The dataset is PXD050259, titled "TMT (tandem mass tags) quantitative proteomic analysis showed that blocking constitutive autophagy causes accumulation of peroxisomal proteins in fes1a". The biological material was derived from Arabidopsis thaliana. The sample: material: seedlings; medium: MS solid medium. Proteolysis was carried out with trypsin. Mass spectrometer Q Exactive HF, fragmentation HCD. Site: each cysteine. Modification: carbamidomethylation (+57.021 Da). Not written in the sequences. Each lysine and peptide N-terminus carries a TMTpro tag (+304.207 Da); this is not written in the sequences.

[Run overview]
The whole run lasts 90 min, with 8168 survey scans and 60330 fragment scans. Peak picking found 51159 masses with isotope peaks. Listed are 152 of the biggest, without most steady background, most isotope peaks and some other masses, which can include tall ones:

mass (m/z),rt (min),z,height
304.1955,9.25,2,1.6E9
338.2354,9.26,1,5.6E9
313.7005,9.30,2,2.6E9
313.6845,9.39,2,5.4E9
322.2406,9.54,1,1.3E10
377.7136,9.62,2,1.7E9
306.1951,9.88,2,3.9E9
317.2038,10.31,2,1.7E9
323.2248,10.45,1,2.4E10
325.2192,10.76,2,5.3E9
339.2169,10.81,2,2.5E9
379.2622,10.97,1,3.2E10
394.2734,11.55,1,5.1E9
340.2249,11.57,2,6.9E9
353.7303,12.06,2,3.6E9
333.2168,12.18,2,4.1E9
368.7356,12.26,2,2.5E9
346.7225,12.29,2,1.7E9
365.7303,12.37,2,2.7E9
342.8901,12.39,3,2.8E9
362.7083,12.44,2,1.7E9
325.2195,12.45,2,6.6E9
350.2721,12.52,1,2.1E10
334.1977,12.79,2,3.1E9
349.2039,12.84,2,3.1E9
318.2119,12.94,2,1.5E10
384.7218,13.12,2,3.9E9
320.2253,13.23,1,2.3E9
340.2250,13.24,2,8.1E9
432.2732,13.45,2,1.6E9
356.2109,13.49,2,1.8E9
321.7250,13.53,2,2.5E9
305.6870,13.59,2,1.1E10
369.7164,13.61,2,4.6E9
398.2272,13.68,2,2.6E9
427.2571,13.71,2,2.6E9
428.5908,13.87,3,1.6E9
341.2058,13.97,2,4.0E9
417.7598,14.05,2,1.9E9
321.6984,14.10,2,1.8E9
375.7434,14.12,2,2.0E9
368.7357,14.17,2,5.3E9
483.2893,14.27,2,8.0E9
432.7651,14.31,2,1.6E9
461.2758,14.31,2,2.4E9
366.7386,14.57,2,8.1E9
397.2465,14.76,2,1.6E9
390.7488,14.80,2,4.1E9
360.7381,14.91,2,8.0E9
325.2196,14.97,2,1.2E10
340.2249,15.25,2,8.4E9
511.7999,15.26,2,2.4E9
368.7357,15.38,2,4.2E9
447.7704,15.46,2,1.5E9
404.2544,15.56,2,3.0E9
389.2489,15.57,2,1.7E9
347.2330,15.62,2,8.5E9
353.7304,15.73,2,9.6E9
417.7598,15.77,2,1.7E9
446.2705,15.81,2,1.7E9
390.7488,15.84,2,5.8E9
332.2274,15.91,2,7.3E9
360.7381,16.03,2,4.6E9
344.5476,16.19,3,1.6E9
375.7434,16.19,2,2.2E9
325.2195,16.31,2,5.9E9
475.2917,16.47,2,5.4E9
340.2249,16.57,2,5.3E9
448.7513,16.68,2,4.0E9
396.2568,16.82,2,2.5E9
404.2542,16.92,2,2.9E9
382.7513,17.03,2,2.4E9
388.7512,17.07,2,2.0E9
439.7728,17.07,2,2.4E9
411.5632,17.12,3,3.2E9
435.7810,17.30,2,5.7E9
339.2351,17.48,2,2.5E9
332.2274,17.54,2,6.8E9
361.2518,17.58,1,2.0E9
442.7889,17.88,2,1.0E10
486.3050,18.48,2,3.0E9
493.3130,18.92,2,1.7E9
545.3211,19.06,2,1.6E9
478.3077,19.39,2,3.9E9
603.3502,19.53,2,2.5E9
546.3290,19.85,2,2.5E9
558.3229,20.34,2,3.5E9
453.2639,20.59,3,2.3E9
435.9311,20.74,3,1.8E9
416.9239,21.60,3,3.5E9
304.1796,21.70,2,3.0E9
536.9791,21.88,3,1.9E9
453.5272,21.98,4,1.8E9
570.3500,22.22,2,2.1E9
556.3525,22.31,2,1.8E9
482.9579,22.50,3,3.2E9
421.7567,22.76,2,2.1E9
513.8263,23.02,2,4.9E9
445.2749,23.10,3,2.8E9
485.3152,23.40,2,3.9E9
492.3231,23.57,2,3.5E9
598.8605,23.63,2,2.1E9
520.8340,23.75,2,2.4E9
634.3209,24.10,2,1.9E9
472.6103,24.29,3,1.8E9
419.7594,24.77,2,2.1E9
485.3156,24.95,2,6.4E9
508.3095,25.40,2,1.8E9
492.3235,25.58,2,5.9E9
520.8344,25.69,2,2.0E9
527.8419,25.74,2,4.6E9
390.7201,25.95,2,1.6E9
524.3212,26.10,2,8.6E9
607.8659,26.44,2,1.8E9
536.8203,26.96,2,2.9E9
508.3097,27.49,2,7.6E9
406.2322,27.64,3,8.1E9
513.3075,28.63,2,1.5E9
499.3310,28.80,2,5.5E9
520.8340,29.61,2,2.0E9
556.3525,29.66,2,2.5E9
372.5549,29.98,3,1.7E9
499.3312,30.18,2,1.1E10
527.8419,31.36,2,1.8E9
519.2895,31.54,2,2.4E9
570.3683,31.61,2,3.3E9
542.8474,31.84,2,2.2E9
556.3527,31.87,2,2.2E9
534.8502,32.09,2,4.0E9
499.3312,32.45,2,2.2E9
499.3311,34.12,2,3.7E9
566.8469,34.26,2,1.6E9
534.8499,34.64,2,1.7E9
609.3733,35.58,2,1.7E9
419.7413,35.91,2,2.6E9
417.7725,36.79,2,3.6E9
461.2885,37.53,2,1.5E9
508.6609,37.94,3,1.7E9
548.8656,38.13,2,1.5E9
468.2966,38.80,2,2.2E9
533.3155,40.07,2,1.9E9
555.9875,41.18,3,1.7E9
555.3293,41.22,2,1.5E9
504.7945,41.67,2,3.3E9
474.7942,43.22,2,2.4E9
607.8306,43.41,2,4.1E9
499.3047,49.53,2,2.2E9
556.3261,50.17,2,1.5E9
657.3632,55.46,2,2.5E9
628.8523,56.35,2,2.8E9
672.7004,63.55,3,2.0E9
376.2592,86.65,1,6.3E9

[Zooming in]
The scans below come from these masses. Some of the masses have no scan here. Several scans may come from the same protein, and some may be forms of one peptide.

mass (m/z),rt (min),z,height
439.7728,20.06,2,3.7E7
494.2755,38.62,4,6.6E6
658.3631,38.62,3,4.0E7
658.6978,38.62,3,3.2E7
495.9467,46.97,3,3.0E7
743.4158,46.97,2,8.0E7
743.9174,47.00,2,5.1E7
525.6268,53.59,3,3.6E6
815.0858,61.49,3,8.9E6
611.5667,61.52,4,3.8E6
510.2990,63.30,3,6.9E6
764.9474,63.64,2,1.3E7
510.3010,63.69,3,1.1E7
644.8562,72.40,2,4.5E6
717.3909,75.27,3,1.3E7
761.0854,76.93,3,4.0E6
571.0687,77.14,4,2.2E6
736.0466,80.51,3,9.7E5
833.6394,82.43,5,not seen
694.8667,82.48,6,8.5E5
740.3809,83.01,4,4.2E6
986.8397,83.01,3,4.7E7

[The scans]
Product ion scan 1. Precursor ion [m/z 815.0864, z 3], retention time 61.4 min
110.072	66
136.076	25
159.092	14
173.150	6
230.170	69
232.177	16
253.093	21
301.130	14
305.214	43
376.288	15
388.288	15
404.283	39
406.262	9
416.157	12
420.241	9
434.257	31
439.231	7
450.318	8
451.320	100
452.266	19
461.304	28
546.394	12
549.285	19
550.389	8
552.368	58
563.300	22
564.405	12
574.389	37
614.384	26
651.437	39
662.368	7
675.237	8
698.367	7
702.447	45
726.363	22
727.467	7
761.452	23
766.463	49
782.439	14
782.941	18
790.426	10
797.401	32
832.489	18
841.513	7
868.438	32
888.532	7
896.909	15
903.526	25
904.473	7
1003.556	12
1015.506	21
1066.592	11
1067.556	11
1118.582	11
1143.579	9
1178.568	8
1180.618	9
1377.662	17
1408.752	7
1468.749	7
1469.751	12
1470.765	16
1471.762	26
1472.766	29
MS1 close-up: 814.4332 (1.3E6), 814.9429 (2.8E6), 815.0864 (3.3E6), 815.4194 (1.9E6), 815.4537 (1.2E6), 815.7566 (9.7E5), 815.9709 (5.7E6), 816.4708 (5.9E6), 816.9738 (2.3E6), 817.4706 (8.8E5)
Matched peaks: 110.07 H immonium, 136.08 Y immonium, 159.09 W immonium, 253.09 internal HD, 301.13 internal YH, 305.21 intact tag, 376.29 a1, 404.28 b1, 416.16 internal DYH, 451.32 y1, 452.27 y5^2, 461.30 b2, 546.39 a3, 552.37 y2, 574.39 b3, 651.44 y3, 702.45 b4, 766.46 y4, 888.53 b5, 896.91 b13^2, 903.53 y5, 1003.56 b6, 1066.59 y6, 1118.58 b7, 1377.66 b10
Call: VGIQWDDGSDYHDVTK
Chance of being right: 99%
Alternatives: none
Source protein: Jacalin-related lectin 11 (JAL11, Q5XF82)
Probably co-isolated: EEYAAFYK, 2+, precursor 814.94. Ions: 563.30 b2, 614.38 y2, 726.36 b3, 761.45 y3, 797.40 b4, 832.49 y4, 868.44 b5, 1015.51 b6, 1178.57 b7

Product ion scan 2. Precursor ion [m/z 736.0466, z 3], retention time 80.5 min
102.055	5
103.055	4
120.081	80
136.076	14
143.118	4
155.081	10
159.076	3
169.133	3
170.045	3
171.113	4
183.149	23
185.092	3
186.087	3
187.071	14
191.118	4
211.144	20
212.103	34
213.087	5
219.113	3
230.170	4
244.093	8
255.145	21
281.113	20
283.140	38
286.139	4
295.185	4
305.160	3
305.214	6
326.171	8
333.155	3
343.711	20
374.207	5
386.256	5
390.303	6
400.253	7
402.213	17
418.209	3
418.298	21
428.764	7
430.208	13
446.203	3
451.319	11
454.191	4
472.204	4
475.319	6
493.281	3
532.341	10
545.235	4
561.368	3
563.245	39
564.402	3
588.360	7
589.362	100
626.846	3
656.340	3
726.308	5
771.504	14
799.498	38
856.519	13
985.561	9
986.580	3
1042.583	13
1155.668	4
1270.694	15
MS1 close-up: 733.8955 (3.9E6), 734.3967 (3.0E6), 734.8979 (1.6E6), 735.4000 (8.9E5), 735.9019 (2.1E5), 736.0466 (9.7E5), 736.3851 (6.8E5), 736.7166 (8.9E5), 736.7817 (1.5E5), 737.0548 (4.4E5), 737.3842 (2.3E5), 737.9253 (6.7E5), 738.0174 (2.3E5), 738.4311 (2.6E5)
Matched peaks: 102.06 E immonium, 120.08 F immonium, 136.08 Y immonium, 143.12 internal LG-28, 155.08 internal GP, 159.08 internal GE-28, 171.11 internal LG, 183.15 internal PL-28, 185.09 internal DP-28, 186.09 internal GGA, 187.07 internal GE, 191.12 internal AF-28, 211.14 internal PL, 212.10 internal GGP, 213.09 internal DP, 219.11 internal AF, 244.09 internal GEG, 281.11 y2, 283.14 internal PGGA, 286.14 internal GLD, 305.21 intact tag, 326.17 internal LDP, 333.16 internal GGAF, 374.21 internal PLY, 390.30 a1, 418.30 b1, 430.21 internal PGGAF, 475.32 b2, 532.34 b3, 545.24 y6-18, 561.37 a4, 563.25 y6, 589.36 b4, 726.31 y7, 771.50 a6, 799.50 b6, 856.52 b7, 985.56 b8, 1042.58 b9, 1155.67 b10, 1270.69 b11
Call: IGGGPLGEGLDPLYPGGAFD
Chance of being right: 99%
Alternatives: none
Source protein: Chlorophyll a-b binding protein 2.4, chloroplastic (LHCB2.4, Q9XF87) (or a close relative)

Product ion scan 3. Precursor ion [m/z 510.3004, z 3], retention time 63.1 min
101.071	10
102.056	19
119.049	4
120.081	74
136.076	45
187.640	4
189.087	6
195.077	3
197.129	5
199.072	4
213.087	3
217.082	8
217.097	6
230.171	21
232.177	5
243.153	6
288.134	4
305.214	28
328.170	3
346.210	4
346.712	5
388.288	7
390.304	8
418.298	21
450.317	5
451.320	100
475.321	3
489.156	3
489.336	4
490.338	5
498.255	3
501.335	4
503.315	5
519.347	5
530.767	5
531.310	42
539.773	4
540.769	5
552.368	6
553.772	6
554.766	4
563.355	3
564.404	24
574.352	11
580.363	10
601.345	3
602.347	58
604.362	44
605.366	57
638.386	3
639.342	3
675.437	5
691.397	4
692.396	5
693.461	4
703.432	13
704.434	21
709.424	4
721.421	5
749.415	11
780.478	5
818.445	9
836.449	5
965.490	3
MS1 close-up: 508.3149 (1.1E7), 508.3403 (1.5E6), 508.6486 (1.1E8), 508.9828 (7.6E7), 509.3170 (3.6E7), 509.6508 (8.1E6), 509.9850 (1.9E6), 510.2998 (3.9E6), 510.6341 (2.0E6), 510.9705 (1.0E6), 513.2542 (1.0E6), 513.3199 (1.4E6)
Matched peaks: 102.06 E immonium, 120.08 F immonium, 189.09 internal SE-28, 199.07 internal SE-18, 217.08 internal SE, 305.21 intact tag, 451.32 y1, 503.32 a2, 531.31 b2, 564.40 y2, 574.35 a3, 602.35 b3, 675.44 y3-18, 721.42 a4, 749.42 b4, 780.48 y4, 836.45 b5, 965.49 b6
Call: PEAFSELK
Chance of being right: 99%
Alternatives: none
Source protein: Chlorophyll a-b binding protein 2.4, chloroplastic (LHCB2.4, Q9XF87) (or a close relative)

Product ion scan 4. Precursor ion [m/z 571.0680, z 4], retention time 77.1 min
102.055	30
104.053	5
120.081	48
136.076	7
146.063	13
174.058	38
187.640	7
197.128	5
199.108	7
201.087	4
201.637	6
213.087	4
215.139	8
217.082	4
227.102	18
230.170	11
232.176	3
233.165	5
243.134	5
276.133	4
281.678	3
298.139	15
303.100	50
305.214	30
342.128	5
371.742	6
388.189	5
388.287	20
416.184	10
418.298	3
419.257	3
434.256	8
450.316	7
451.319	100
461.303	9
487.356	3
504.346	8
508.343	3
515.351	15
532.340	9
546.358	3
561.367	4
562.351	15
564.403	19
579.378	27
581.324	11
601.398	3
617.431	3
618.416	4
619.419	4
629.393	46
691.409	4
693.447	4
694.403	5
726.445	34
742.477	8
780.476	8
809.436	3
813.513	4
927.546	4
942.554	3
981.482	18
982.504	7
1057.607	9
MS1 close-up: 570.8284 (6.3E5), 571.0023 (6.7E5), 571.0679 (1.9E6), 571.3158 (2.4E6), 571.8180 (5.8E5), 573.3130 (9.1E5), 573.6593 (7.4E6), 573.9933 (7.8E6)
Against scan 3, this peptide measures about 752.36 Da heavier. Recurring here: that scan's y1, y2 and y4.
Matched peaks: 102.06 E immonium, 120.08 F immonium, 298.14 internal PEA, 305.21 intact tag, 342.13 internal EDP, 451.32 y1, 487.36 a2, 515.35 b2, 564.40 y2, 601.40 a3, 629.39 b3, 693.45 y3, 742.48 b4, 780.48 y4, 813.51 b5, 927.55 y5, 942.55 b6
Call: PLNLAEDPEAFSELK
Chance of being right: 99%
Alternatives: none
Source protein: Chlorophyll a-b binding protein 2.4, chloroplastic (LHCB2.4, Q9XF87) (or a close relative)

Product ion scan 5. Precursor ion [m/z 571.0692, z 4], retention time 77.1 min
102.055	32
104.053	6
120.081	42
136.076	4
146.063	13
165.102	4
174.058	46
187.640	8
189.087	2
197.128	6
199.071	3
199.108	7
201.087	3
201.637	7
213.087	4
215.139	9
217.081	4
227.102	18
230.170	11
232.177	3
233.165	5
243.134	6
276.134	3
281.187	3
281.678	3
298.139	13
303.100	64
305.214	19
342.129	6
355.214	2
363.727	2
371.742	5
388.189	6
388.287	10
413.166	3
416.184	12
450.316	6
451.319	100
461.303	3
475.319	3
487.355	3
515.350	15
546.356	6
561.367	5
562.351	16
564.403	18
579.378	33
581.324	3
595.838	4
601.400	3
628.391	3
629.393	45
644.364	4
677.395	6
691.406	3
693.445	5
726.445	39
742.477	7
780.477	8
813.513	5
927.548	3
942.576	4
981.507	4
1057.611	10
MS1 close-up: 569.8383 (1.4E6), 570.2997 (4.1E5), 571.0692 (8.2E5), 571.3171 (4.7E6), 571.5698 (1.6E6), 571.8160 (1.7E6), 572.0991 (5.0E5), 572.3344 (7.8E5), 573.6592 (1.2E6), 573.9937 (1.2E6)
The same precursor as scan 4 and at about the same time. Shared peaks include that scan's b3, b4, b5, y1, y2, y3, y4 and y5.
Matched peaks: 102.06 E immonium, 120.08 F immonium, 298.14 internal PEA, 305.21 intact tag, 342.13 internal EDP, 413.17 internal AEDP, 451.32 y1, 487.36 a2, 515.35 b2, 564.40 y2, 601.40 a3, 629.39 b3, 693.45 y3, 742.48 b4, 780.48 y4, 813.51 b5, 927.55 y5
Call: PLNLAEDPEAFSELK
Chance of being right: 99%
Alternatives: none
Source protein: Chlorophyll a-b binding protein 2.4, chloroplastic (LHCB2.4, Q9XF87) (or a close relative)

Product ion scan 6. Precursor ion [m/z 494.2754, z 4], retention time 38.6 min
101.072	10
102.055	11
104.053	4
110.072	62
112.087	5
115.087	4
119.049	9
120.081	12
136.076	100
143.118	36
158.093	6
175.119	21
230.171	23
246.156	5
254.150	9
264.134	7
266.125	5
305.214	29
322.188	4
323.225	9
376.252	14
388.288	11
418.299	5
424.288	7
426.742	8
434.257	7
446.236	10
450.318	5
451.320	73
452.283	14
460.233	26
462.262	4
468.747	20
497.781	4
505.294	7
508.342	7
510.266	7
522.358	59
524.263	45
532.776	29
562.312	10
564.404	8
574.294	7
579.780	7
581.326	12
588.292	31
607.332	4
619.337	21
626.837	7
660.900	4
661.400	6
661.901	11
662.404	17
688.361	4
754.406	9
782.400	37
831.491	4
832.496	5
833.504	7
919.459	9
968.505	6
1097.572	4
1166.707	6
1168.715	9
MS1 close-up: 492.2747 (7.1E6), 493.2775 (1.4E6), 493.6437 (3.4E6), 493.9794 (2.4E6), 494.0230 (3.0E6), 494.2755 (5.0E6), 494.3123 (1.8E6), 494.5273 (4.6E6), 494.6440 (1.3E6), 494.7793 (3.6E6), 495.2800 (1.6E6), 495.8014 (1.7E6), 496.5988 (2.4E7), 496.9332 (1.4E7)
Matched peaks: 101.07 Q immonium, 102.06 E immonium, 110.07 H immonium, 136.08 Y immonium, 266.13 internal HQ, 305.21 intact tag, 376.25 b1, 451.32 y1, 460.23 b5^2, 505.29 b2, 522.36 y2, 524.26 b6^2, 579.78 b7-17^2, 588.29 b7^2, 619.34 b3, 754.41 a4, 782.40 b4, 919.46 b5
Call: AENYHQQYLAK as its M+1 isotope
Chance of being right: 99%
Alternatives: none
Source protein: Peptide methionine sulfoxide reductase A4, chloroplastic (MSR4, P54150)

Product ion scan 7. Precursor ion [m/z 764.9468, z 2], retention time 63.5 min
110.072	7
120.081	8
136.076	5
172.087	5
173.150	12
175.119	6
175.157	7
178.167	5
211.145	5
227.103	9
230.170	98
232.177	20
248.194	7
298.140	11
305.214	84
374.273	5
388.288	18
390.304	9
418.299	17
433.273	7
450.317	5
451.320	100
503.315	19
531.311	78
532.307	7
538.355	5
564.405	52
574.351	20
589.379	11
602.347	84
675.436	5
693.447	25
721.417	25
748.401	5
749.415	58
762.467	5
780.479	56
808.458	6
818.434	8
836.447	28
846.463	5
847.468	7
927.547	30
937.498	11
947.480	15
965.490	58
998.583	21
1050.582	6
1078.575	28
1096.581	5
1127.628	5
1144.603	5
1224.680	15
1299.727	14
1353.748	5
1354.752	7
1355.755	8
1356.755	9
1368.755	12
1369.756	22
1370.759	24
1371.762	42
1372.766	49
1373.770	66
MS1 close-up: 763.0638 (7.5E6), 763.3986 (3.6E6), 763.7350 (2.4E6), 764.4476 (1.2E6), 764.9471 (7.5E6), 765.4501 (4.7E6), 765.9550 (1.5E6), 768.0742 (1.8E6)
Same neutral mass as scan 3, in a different charge state and at about the same time. The peaks in common include scan 3's b2, b3, b4, b5, b6, y1, y2 and y4.
Matched peaks: 120.08 F immonium, 305.21 intact tag, 374.27 a1, 451.32 y1, 503.32 a2, 531.31 b2, 564.41 y2, 574.35 a3, 602.35 b3, 675.44 y3-18, 693.45 y3, 721.42 a4, 749.42 b4, 762.47 y4-18, 780.48 y4, 808.46 a5, 818.43 b5-18, 836.45 b5, 927.55 y5, 937.50 a6, 947.48 b6-18, 965.49 b6, 998.58 y6, 1050.58 a7, 1078.58 b7, 1127.63 y7
Call: PEAFSELK
Chance of being right: 99%
Alternatives: none
Source protein: Chlorophyll a-b binding protein 2.4, chloroplastic (LHCB2.4, Q9XF87) (or a close relative)

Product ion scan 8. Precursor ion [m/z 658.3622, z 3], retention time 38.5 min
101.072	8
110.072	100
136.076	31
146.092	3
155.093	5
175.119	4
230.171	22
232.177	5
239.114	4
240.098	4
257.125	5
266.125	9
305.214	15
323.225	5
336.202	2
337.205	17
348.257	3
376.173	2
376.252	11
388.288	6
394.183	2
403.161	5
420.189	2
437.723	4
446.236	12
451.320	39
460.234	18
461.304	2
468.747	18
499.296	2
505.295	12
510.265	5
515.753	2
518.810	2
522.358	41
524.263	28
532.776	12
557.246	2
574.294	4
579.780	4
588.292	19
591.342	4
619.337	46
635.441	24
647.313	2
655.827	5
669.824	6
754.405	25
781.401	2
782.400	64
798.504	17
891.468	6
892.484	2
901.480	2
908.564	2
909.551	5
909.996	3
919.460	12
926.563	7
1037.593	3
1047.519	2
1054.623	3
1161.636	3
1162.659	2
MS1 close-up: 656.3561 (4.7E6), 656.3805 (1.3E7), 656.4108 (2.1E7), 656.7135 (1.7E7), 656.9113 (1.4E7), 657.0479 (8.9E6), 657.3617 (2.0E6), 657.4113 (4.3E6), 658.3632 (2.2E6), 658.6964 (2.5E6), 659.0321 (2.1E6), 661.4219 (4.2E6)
Matched peaks: 101.07 Q immonium, 110.07 H immonium, 136.08 Y immonium, 257.13 internal QQ, 266.13 internal HQ, 305.21 intact tag, 348.26 a1, 376.25 b1, 394.18 internal HQQ, 420.19 internal QQY, 451.32 y1, 460.23 b5^2, 505.30 b2, 515.75 b6-17^2, 522.36 y2, 524.26 b6^2, 557.25 internal YHQQ, 579.78 b7-17^2, 588.29 b7^2, 591.34 a3, 619.34 b3, 635.44 y3, 669.82 b8^2, 754.41 a4, 782.40 b4, 798.50 y4, 891.47 a5, 919.46 b5, 926.56 y5, 1037.59 y6-17, 1047.52 b6, 1054.62 y6
Call: AENYHQQYLAK
Chance of being right: 99%
Alternatives: none
Source protein: Peptide methionine sulfoxide reductase A4, chloroplastic (MSR4, P54150)

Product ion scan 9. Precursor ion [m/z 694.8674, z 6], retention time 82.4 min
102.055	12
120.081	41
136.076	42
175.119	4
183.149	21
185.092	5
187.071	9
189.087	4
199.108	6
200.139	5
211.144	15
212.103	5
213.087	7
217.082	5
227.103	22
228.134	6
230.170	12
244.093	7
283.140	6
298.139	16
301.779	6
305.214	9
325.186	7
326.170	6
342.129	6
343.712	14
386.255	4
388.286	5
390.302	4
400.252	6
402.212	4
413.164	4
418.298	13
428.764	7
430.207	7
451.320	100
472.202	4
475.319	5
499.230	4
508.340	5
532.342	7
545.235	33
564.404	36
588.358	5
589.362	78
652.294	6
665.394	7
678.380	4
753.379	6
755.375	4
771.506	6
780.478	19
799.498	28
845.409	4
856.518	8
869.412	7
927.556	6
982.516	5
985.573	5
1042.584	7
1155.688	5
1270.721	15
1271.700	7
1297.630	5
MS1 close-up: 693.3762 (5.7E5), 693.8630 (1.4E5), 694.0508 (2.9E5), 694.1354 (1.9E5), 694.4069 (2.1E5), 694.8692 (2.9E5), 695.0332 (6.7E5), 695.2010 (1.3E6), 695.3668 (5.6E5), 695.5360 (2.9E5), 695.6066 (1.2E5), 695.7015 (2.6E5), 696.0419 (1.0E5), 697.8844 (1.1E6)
Relative to scan 5, the neutral mass is about 1882.91 Da heavier. Shared peaks include scan 5's y1, y2, y4 and y5.
Matched peaks: 102.06 E immonium, 120.08 F immonium, 136.08 Y immonium, 183.15 internal PL-28, 185.09 internal DP-28, 187.07 internal GE, 189.09 internal SE-28, 199.11 internal PE-28, 200.14 internal LN-28, 211.14 internal PL, 212.10 internal GGP, 213.09 internal DP, 217.08 internal SE, 227.10 internal PE, 228.13 internal LN, 244.09 internal GEG, 283.14 internal PGGA, 298.14 internal PEA, 305.21 intact tag, 325.19 internal PLN, 326.17 internal LDP, 342.13 internal EDP, 390.30 a1, 413.16 internal AEDP, 418.30 b1, 430.21 internal PGGAF, 451.32 y1, 475.32 b2, 532.34 b3, 545.24 internal PGGAFD, 564.40 y2, 589.36 b4, 771.51 a6, 780.48 y4, 799.50 b6, 856.52 b7, 927.56 y5, 985.57 b8, 1042.58 b9
Call: IGGGPLGEGLDPLYPGGAFDPLNLAEDPEAFSELK
Chance of being right: 90%
Alternatives: none
Source protein: Chlorophyll a-b binding protein 2.4, chloroplastic (LHCB2.4, Q9XF87) (or a close relative)

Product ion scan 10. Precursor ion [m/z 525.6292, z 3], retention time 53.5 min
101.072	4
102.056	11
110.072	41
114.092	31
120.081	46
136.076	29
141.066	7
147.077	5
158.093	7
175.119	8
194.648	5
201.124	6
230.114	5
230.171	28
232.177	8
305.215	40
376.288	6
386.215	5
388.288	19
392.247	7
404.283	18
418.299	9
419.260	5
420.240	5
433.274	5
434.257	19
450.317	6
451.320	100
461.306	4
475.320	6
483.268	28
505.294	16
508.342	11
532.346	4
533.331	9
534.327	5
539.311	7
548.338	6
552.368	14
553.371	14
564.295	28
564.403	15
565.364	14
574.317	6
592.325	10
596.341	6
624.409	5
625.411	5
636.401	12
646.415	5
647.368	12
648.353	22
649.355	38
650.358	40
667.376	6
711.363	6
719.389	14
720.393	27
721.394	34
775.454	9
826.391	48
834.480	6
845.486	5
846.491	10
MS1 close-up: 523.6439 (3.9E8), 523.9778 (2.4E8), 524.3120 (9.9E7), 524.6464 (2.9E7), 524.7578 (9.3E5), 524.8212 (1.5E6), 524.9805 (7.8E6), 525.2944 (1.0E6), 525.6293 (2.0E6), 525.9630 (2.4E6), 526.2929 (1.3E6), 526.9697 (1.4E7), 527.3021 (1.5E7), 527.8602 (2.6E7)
Matched peaks: 120.08 F immonium, 305.22 intact tag, 392.25 b1, 451.32 y1, 548.34 y2-17, 564.30 b3, 565.36 y2, 636.40 y3, 711.36 b4, 826.39 b5
Call: SGDFDIANK
Chance of being right: 99%
Alternatives: none
Source protein: Replication factor C subunit 4 (RFC4, Q93ZX1)

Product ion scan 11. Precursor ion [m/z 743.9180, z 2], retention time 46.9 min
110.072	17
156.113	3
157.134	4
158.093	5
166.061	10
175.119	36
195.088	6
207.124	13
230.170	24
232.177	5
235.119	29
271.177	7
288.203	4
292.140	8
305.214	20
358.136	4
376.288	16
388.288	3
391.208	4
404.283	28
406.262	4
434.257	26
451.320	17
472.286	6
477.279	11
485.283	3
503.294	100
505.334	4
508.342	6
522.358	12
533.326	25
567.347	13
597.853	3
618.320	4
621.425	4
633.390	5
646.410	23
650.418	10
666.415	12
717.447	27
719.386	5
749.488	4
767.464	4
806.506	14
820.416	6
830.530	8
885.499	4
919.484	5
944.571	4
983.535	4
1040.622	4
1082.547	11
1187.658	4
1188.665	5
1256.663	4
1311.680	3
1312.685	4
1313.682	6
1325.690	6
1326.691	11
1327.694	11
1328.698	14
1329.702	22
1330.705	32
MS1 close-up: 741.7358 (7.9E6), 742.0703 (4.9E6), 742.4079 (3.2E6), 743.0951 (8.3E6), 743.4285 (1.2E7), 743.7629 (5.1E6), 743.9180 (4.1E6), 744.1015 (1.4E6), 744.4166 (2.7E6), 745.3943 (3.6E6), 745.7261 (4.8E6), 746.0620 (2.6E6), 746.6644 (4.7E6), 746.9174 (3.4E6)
Matched peaks: 158.09 y1-17, 175.12 y1, 271.18 y2-17, 288.20 y2, 305.21 intact tag, 376.29 a1, 404.28 b1, 485.28 y5-18, 503.29 y5, 567.35 b2, 618.32 y6, 666.42 b3, 767.46 b4, 820.42 y8, 919.48 y9, 983.54 b6, 1082.55 y10
Call: VYVTTDGSAIR as its M+1 isotope
Chance of being right: 99%
Alternatives: none
Source protein: Jacalin-related lectin 11 (JAL11, Q5XF82)

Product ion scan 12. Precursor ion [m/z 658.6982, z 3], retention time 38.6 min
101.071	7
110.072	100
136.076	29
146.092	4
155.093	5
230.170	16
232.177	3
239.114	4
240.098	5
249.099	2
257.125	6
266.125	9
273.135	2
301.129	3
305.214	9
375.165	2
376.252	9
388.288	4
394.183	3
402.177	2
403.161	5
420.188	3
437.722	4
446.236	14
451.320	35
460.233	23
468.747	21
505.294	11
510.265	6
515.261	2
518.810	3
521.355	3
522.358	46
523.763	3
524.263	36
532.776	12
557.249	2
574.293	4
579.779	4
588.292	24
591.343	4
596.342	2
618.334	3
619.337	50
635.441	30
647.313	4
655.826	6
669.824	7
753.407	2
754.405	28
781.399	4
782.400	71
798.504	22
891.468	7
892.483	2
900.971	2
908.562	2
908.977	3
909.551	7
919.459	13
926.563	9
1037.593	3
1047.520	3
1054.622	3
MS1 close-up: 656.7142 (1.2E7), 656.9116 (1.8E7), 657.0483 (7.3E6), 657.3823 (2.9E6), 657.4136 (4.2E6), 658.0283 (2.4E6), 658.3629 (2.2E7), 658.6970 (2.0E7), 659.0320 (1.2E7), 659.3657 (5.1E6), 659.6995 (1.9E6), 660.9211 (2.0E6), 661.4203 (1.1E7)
Matched peaks: 101.07 Q immonium, 110.07 H immonium, 136.08 Y immonium, 257.13 internal QQ, 266.13 internal HQ, 273.14 internal YH-28, 301.13 internal YH, 305.21 intact tag, 376.25 b1, 394.18 internal HQQ, 420.19 internal QQY, 451.32 y1, 460.23 b5^2, 505.29 b2, 515.26 b6-18^2, 522.36 y2, 524.26 b6^2, 557.25 internal YHQQ, 579.78 b7-17^2, 588.29 b7^2, 591.34 a3, 596.34 y7^2, 619.34 b3, 635.44 y3, 669.82 b8^2, 754.41 a4, 782.40 b4, 798.50 y4, 891.47 a5, 919.46 b5, 926.56 y5, 1037.59 y6-17, 1047.52 b6, 1054.62 y6
Call: AENYHQQYLAK as its M+1 isotope
Chance of being right: 99%
Alternatives: none
Source protein: Peptide methionine sulfoxide reductase A4, chloroplastic (MSR4, P54150)

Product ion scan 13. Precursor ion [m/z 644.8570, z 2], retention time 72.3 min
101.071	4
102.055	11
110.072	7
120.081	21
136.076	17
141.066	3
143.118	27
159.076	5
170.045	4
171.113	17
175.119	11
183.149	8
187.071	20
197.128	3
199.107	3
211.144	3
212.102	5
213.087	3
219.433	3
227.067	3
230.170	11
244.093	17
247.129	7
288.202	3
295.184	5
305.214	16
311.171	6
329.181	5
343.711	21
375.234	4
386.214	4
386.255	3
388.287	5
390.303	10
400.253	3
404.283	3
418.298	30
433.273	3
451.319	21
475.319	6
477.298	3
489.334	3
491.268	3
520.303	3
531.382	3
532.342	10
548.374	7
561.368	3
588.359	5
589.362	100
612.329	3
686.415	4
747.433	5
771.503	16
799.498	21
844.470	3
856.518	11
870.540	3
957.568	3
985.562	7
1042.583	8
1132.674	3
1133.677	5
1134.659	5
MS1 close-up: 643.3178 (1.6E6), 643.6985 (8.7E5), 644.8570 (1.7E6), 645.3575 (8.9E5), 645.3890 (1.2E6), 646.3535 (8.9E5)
Against scan 2, this peptide measures about 917.42 Da lighter. The peaks in common include scan 2's b1, b2, b3, b4, b6, b7, b8 and b9.
Matched peaks: 102.06 E immonium, 212.10 internal GGP, 244.09 internal GEG, 247.13 y2, 305.21 intact tag, 390.30 a1, 418.30 b1, 475.32 b2, 532.34 b3, 561.37 a4, 589.36 b4, 686.42 b5, 771.50 a6, 799.50 b6, 856.52 b7, 957.57 a8, 985.56 b8, 1042.58 b9
Call: IGGGPLGEGLD
Chance of being right: 99%
Alternatives: none
Source protein: Chlorophyll a-b binding protein 2.4, chloroplastic (LHCB2.4, Q9XF87) (or a close relative)

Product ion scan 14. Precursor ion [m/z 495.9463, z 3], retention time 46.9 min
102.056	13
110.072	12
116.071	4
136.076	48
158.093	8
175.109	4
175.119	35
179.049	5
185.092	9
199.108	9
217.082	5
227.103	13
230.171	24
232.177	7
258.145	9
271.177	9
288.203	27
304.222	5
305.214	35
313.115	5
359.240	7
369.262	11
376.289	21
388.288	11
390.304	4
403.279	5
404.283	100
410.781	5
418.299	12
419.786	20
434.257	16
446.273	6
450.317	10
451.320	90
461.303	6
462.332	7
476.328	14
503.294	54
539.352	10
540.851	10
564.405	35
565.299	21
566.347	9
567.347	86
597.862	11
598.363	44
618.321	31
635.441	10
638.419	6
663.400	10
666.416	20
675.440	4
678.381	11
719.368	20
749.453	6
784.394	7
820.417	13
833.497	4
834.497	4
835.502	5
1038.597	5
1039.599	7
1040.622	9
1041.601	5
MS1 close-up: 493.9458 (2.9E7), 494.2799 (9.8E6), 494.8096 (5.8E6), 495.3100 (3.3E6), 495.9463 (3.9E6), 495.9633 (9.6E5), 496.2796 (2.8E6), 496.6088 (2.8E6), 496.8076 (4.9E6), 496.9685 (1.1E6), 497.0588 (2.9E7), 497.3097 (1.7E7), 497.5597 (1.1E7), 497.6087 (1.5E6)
Matched peaks: 136.08 Y immonium, 158.09 y1-17, 175.12 y1, 217.08 internal TD, 271.18 y2-17, 288.20 y2, 305.21 intact tag, 359.24 y3, 376.29 a1, 404.28 b1, 446.27 y4, 503.29 y5, 539.35 a2, 567.35 b2, 618.32 y6, 638.42 a3, 666.42 b3, 719.37 y7, 749.45 b4-18, 820.42 y8
Call: VYVTTDGSAIR
Chance of being right: 99%
Alternatives: none
Source protein: Jacalin-related lectin 11 (JAL11, Q5XF82)

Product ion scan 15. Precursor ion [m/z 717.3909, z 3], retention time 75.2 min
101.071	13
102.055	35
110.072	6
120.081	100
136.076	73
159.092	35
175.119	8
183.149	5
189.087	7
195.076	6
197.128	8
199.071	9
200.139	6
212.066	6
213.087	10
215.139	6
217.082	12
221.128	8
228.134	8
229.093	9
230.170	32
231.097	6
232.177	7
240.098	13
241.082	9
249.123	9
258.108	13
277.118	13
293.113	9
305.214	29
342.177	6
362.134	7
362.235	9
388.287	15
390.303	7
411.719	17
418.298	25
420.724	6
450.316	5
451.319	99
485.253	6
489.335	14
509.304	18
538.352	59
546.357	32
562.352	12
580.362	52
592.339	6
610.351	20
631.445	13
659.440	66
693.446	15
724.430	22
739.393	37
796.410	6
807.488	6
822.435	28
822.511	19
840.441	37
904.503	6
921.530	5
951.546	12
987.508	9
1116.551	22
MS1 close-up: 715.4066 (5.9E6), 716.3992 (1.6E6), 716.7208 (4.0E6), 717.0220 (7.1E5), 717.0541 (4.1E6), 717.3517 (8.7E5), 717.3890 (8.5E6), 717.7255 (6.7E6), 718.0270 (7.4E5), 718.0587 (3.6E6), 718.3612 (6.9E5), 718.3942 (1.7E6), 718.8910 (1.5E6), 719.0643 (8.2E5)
Matched peaks: 102.06 E immonium, 120.08 F immonium, 305.21 intact tag, 342.18 internal INN, 362.24 b1, 451.32 y1, 509.30 b2, 562.35 y2-18, 580.36 y2, 592.34 b3-18, 610.35 b3, 693.45 y3, 739.39 b4, 807.49 y4, 822.44 b5-18, 840.44 b5, 904.50 y5-17, 921.53 y5, 987.51 b6, 1116.55 b7
Call: GFTETFEINNLEK
Chance of being right: 99%
Alternatives: none
Source protein: Jacalin-related lectin 11 (JAL11, Q5XF82)

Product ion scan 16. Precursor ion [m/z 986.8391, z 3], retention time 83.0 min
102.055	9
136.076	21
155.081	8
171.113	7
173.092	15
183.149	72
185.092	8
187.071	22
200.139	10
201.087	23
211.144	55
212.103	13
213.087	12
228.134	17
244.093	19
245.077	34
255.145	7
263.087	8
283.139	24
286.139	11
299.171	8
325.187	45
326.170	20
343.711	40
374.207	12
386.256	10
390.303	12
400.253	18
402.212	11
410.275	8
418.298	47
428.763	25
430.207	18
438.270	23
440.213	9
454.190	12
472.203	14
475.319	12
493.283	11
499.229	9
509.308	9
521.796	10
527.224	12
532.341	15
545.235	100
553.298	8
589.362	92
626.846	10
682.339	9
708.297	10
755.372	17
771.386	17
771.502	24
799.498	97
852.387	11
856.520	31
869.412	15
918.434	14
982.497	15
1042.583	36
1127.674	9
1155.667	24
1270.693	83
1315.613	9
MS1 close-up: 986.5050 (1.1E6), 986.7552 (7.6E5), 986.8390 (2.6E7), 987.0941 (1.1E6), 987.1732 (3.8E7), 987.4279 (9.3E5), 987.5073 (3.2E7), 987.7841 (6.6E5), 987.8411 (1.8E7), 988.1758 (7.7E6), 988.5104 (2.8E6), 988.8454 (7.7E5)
Against scan 2, this peptide measures about 752.38 Da heavier. Shared peaks include scan 2's b2, b3, b4, b6, b7, b9, b10 and b11. Moved by the same mass: scan 2's y6 to 1315.61 (y13 here).
Matched peaks: 102.06 E immonium, 136.08 Y immonium, 212.10 internal GGP, 244.09 internal GEG, 245.08 y2-18, 263.09 y2, 283.14 internal PGGA, 286.14 internal GLD, 299.17 internal NLA, 325.19 internal PLN, 326.17 internal LDP, 374.21 internal PLY, 390.30 a1, 418.30 b1, 430.21 internal PGGAF, 438.27 internal PLNL, 440.21 internal DPLN, 475.32 b2, 509.31 internal PLNLA, 532.34 b3, 545.24 internal PGGAFD, 589.36 b4, 771.39 y7, 771.50 a6, 799.50 b6, 856.52 b7, 1042.58 b9, 1127.67 a10, 1155.67 b10, 1270.69 b11, 1315.61 y13
Call: IGGGPLGEGLDPLYPGGAFDPLNLAED
Chance of being right: 90%
Alternatives: none
Source protein: Chlorophyll a-b binding protein 2.4, chloroplastic (LHCB2.4, Q9XF87) (or a close relative)

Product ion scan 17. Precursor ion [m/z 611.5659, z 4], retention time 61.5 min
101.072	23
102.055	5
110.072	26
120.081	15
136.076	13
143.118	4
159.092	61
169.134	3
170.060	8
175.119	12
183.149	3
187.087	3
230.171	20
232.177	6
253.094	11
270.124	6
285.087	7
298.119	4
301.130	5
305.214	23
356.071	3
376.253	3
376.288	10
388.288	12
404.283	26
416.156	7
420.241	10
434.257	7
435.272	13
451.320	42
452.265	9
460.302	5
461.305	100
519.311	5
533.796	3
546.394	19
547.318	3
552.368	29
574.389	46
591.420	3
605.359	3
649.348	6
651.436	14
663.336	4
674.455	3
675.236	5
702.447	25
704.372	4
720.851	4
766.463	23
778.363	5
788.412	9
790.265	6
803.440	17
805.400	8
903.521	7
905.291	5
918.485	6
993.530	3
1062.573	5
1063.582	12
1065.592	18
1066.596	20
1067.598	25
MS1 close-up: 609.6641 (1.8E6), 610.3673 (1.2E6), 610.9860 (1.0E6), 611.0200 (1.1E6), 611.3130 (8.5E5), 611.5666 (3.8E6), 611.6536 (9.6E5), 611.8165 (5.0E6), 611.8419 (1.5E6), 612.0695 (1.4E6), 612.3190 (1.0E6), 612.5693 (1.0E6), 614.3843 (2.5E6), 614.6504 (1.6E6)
Same neutral mass as scan 1, at another charge and at about the same time. Shared peaks include scan 1's b3, b4, y1, y2, y3, y4, y5 and y5^2.
Matched peaks: 101.07 Q immonium, 110.07 H immonium, 136.08 Y immonium, 159.09 W immonium, 253.09 internal HD, 301.13 internal YH, 305.21 intact tag, 376.29 a1, 404.28 b1, 416.16 internal DYH, 451.32 y1, 452.27 y5^2, 461.31 b2, 533.80 y6^2, 546.39 a3, 552.37 y2, 574.39 b3, 651.44 y3, 663.34 y9^2, 674.46 a4, 702.45 b4, 720.85 y10^2, 766.46 y4, 778.36 y11^2, 903.52 y5
Call: VGIQWDDGSDYHDVTK
Chance of being right: 99%
Alternatives: none
Source protein: Jacalin-related lectin 11 (JAL11, Q5XF82)

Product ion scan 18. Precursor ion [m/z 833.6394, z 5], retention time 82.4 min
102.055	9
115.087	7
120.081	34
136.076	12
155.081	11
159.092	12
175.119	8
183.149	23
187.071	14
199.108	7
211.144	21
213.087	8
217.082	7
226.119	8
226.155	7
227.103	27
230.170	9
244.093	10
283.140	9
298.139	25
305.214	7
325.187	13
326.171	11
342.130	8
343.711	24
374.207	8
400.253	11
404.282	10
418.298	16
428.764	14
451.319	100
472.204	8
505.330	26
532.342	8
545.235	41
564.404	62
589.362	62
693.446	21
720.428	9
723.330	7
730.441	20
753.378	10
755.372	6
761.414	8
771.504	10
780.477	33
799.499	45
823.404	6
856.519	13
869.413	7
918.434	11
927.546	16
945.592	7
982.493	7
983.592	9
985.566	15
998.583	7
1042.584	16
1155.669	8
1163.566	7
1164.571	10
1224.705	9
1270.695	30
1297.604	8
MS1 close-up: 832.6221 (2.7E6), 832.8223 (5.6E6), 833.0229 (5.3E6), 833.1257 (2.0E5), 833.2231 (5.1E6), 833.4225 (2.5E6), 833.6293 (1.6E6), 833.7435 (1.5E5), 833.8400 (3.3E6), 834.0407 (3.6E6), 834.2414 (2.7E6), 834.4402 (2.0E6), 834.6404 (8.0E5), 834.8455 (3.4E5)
Same neutral mass as scan 9, at another charge and at about the same time. The peaks in common include scan 9's b6, b7, b8, b9, y1, y2, y4 and y5.
Matched peaks: 102.06 E immonium, 120.08 F immonium, 136.08 Y immonium, 155.08 internal GP, 183.15 internal PL-28, 187.07 internal GE, 199.11 internal PE-28, 211.14 internal PL, 213.09 internal DP, 217.08 internal SE, 227.10 internal PE, 244.09 internal GEG, 283.14 internal PGGA, 298.14 internal PEA, 305.21 intact tag, 325.19 internal PLN, 326.17 internal LDP, 342.13 internal EDP, 374.21 internal PLY, 418.30 b1, 451.32 y1, 532.34 b3, 545.24 internal PGGAFD, 564.40 y2, 589.36 b4, 693.45 y3, 771.50 a6, 780.48 y4, 799.50 b6, 856.52 b7, 927.55 y5, 985.57 b8, 998.58 y6, 1042.58 b9, 1155.67 b10, 1270.70 b11
Call: IGGGPLGEGLDPLYPGGAFDPLNLAEDPEAFSELK
Chance of being right: 90%
Alternatives: none
Source protein: Chlorophyll a-b binding protein 2.4, chloroplastic (LHCB2.4, Q9XF87) (or a close relative)

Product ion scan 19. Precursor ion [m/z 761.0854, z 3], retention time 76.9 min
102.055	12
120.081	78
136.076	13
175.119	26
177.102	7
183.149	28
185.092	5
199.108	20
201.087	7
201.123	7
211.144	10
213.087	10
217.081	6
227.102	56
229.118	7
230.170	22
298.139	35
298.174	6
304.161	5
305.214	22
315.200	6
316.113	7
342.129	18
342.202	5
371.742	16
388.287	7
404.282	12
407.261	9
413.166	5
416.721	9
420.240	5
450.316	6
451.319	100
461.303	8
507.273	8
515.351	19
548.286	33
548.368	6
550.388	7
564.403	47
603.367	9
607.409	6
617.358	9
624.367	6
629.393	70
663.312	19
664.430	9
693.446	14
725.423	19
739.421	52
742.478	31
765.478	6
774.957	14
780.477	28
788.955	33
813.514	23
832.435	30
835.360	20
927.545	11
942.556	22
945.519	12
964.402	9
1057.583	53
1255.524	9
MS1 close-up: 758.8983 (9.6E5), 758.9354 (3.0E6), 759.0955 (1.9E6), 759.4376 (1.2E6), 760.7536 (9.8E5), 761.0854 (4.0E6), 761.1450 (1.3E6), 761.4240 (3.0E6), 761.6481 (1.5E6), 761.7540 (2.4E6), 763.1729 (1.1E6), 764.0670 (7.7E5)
The same neutral mass as scan 4, at another charge and at about the same time. Recurring here: scan 4's b4, b5, b6, y1, y2, y3, y4 and y5.
Matched peaks: 102.06 E immonium, 120.08 F immonium, 185.09 internal DP-28, 199.11 internal PE-28, 201.09 internal AE, 213.09 internal DP, 217.08 internal SE, 227.10 internal PE, 298.14 internal PEA, 305.21 intact tag, 316.11 internal AED, 342.13 internal EDP, 413.17 internal AEDP, 451.32 y1, 515.35 b2, 564.40 y2, 629.39 b3, 693.45 y3, 742.48 b4, 780.48 y4, 813.51 b5, 927.55 y5, 942.56 b6, 1057.58 b7
Call: PLNLAEDPEAFSELK
Chance of being right: 90%
Alternatives: none
Source protein: Chlorophyll a-b binding protein 2.4, chloroplastic (LHCB2.4, Q9XF87) (or a close relative)

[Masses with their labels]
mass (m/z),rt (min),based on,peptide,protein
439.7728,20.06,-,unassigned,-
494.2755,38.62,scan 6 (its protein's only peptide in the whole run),AENYHQQYLAK as its M+1 isotope,MSR4 (rests on one peptide)
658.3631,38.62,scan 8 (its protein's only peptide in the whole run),AENYHQQYLAK,MSR4 (rests on one peptide)
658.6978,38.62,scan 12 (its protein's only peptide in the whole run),AENYHQQYLAK as its M+1 isotope,MSR4 (rests on one peptide)
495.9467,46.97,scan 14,VYVTTDGSAIR,JAL11
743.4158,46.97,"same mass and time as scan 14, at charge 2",VYVTTDGSAIR,JAL11
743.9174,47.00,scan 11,VYVTTDGSAIR as its M+1 isotope,JAL11
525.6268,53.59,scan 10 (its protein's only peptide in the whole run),SGDFDIANK,RFC4 (rests on one peptide)
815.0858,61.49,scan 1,VGIQWDDGSDYHDVTK,JAL11
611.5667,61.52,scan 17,VGIQWDDGSDYHDVTK,JAL11
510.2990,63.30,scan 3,PEAFSELK,LHCB2.4 (or a close relative)
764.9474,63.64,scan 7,PEAFSELK,LHCB2.4 (or a close relative)
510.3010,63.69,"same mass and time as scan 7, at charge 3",PEAFSELK,LHCB2.4 (or a close relative)
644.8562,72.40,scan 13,IGGGPLGEGLD,LHCB2.4 (or a close relative)
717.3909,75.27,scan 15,GFTETFEINNLEK,JAL11
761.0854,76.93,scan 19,PLNLAEDPEAFSELK,LHCB2.4 (or a close relative)
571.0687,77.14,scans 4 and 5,PLNLAEDPEAFSELK,LHCB2.4 (or a close relative)
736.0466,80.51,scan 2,IGGGPLGEGLDPLYPGGAFD,LHCB2.4 (or a close relative)
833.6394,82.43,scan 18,IGGGPLGEGLDPLYPGGAFDPLNLAEDPEAFSELK,LHCB2.4 (or a close relative)
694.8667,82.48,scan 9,IGGGPLGEGLDPLYPGGAFDPLNLAEDPEAFSELK,LHCB2.4 (or a close relative)
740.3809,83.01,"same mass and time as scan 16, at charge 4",IGGGPLGEGLDPLYPGGAFDPLNLAED,LHCB2.4 (or a close relative)
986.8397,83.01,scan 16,IGGGPLGEGLDPLYPGGAFDPLNLAED,LHCB2.4 (or a close relative)

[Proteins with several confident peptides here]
- Scans 1, 11, 14, 15 and 17: 3 peptides of Jacalin-related lectin 11 (JAL11, Q5XF82). These scans cover residues 12-27, 62-74 and 173-183 of its 444 residues.
- Scans 2, 3, 4, 5, 7, 9, 13, 16, 18 and 19: 6 peptides of Chlorophyll a-b binding protein 2.4, chloroplastic (LHCB2.4, Q9XF87). These scans cover residues 177-211 of its 266 residues. Each could also come from a close relative.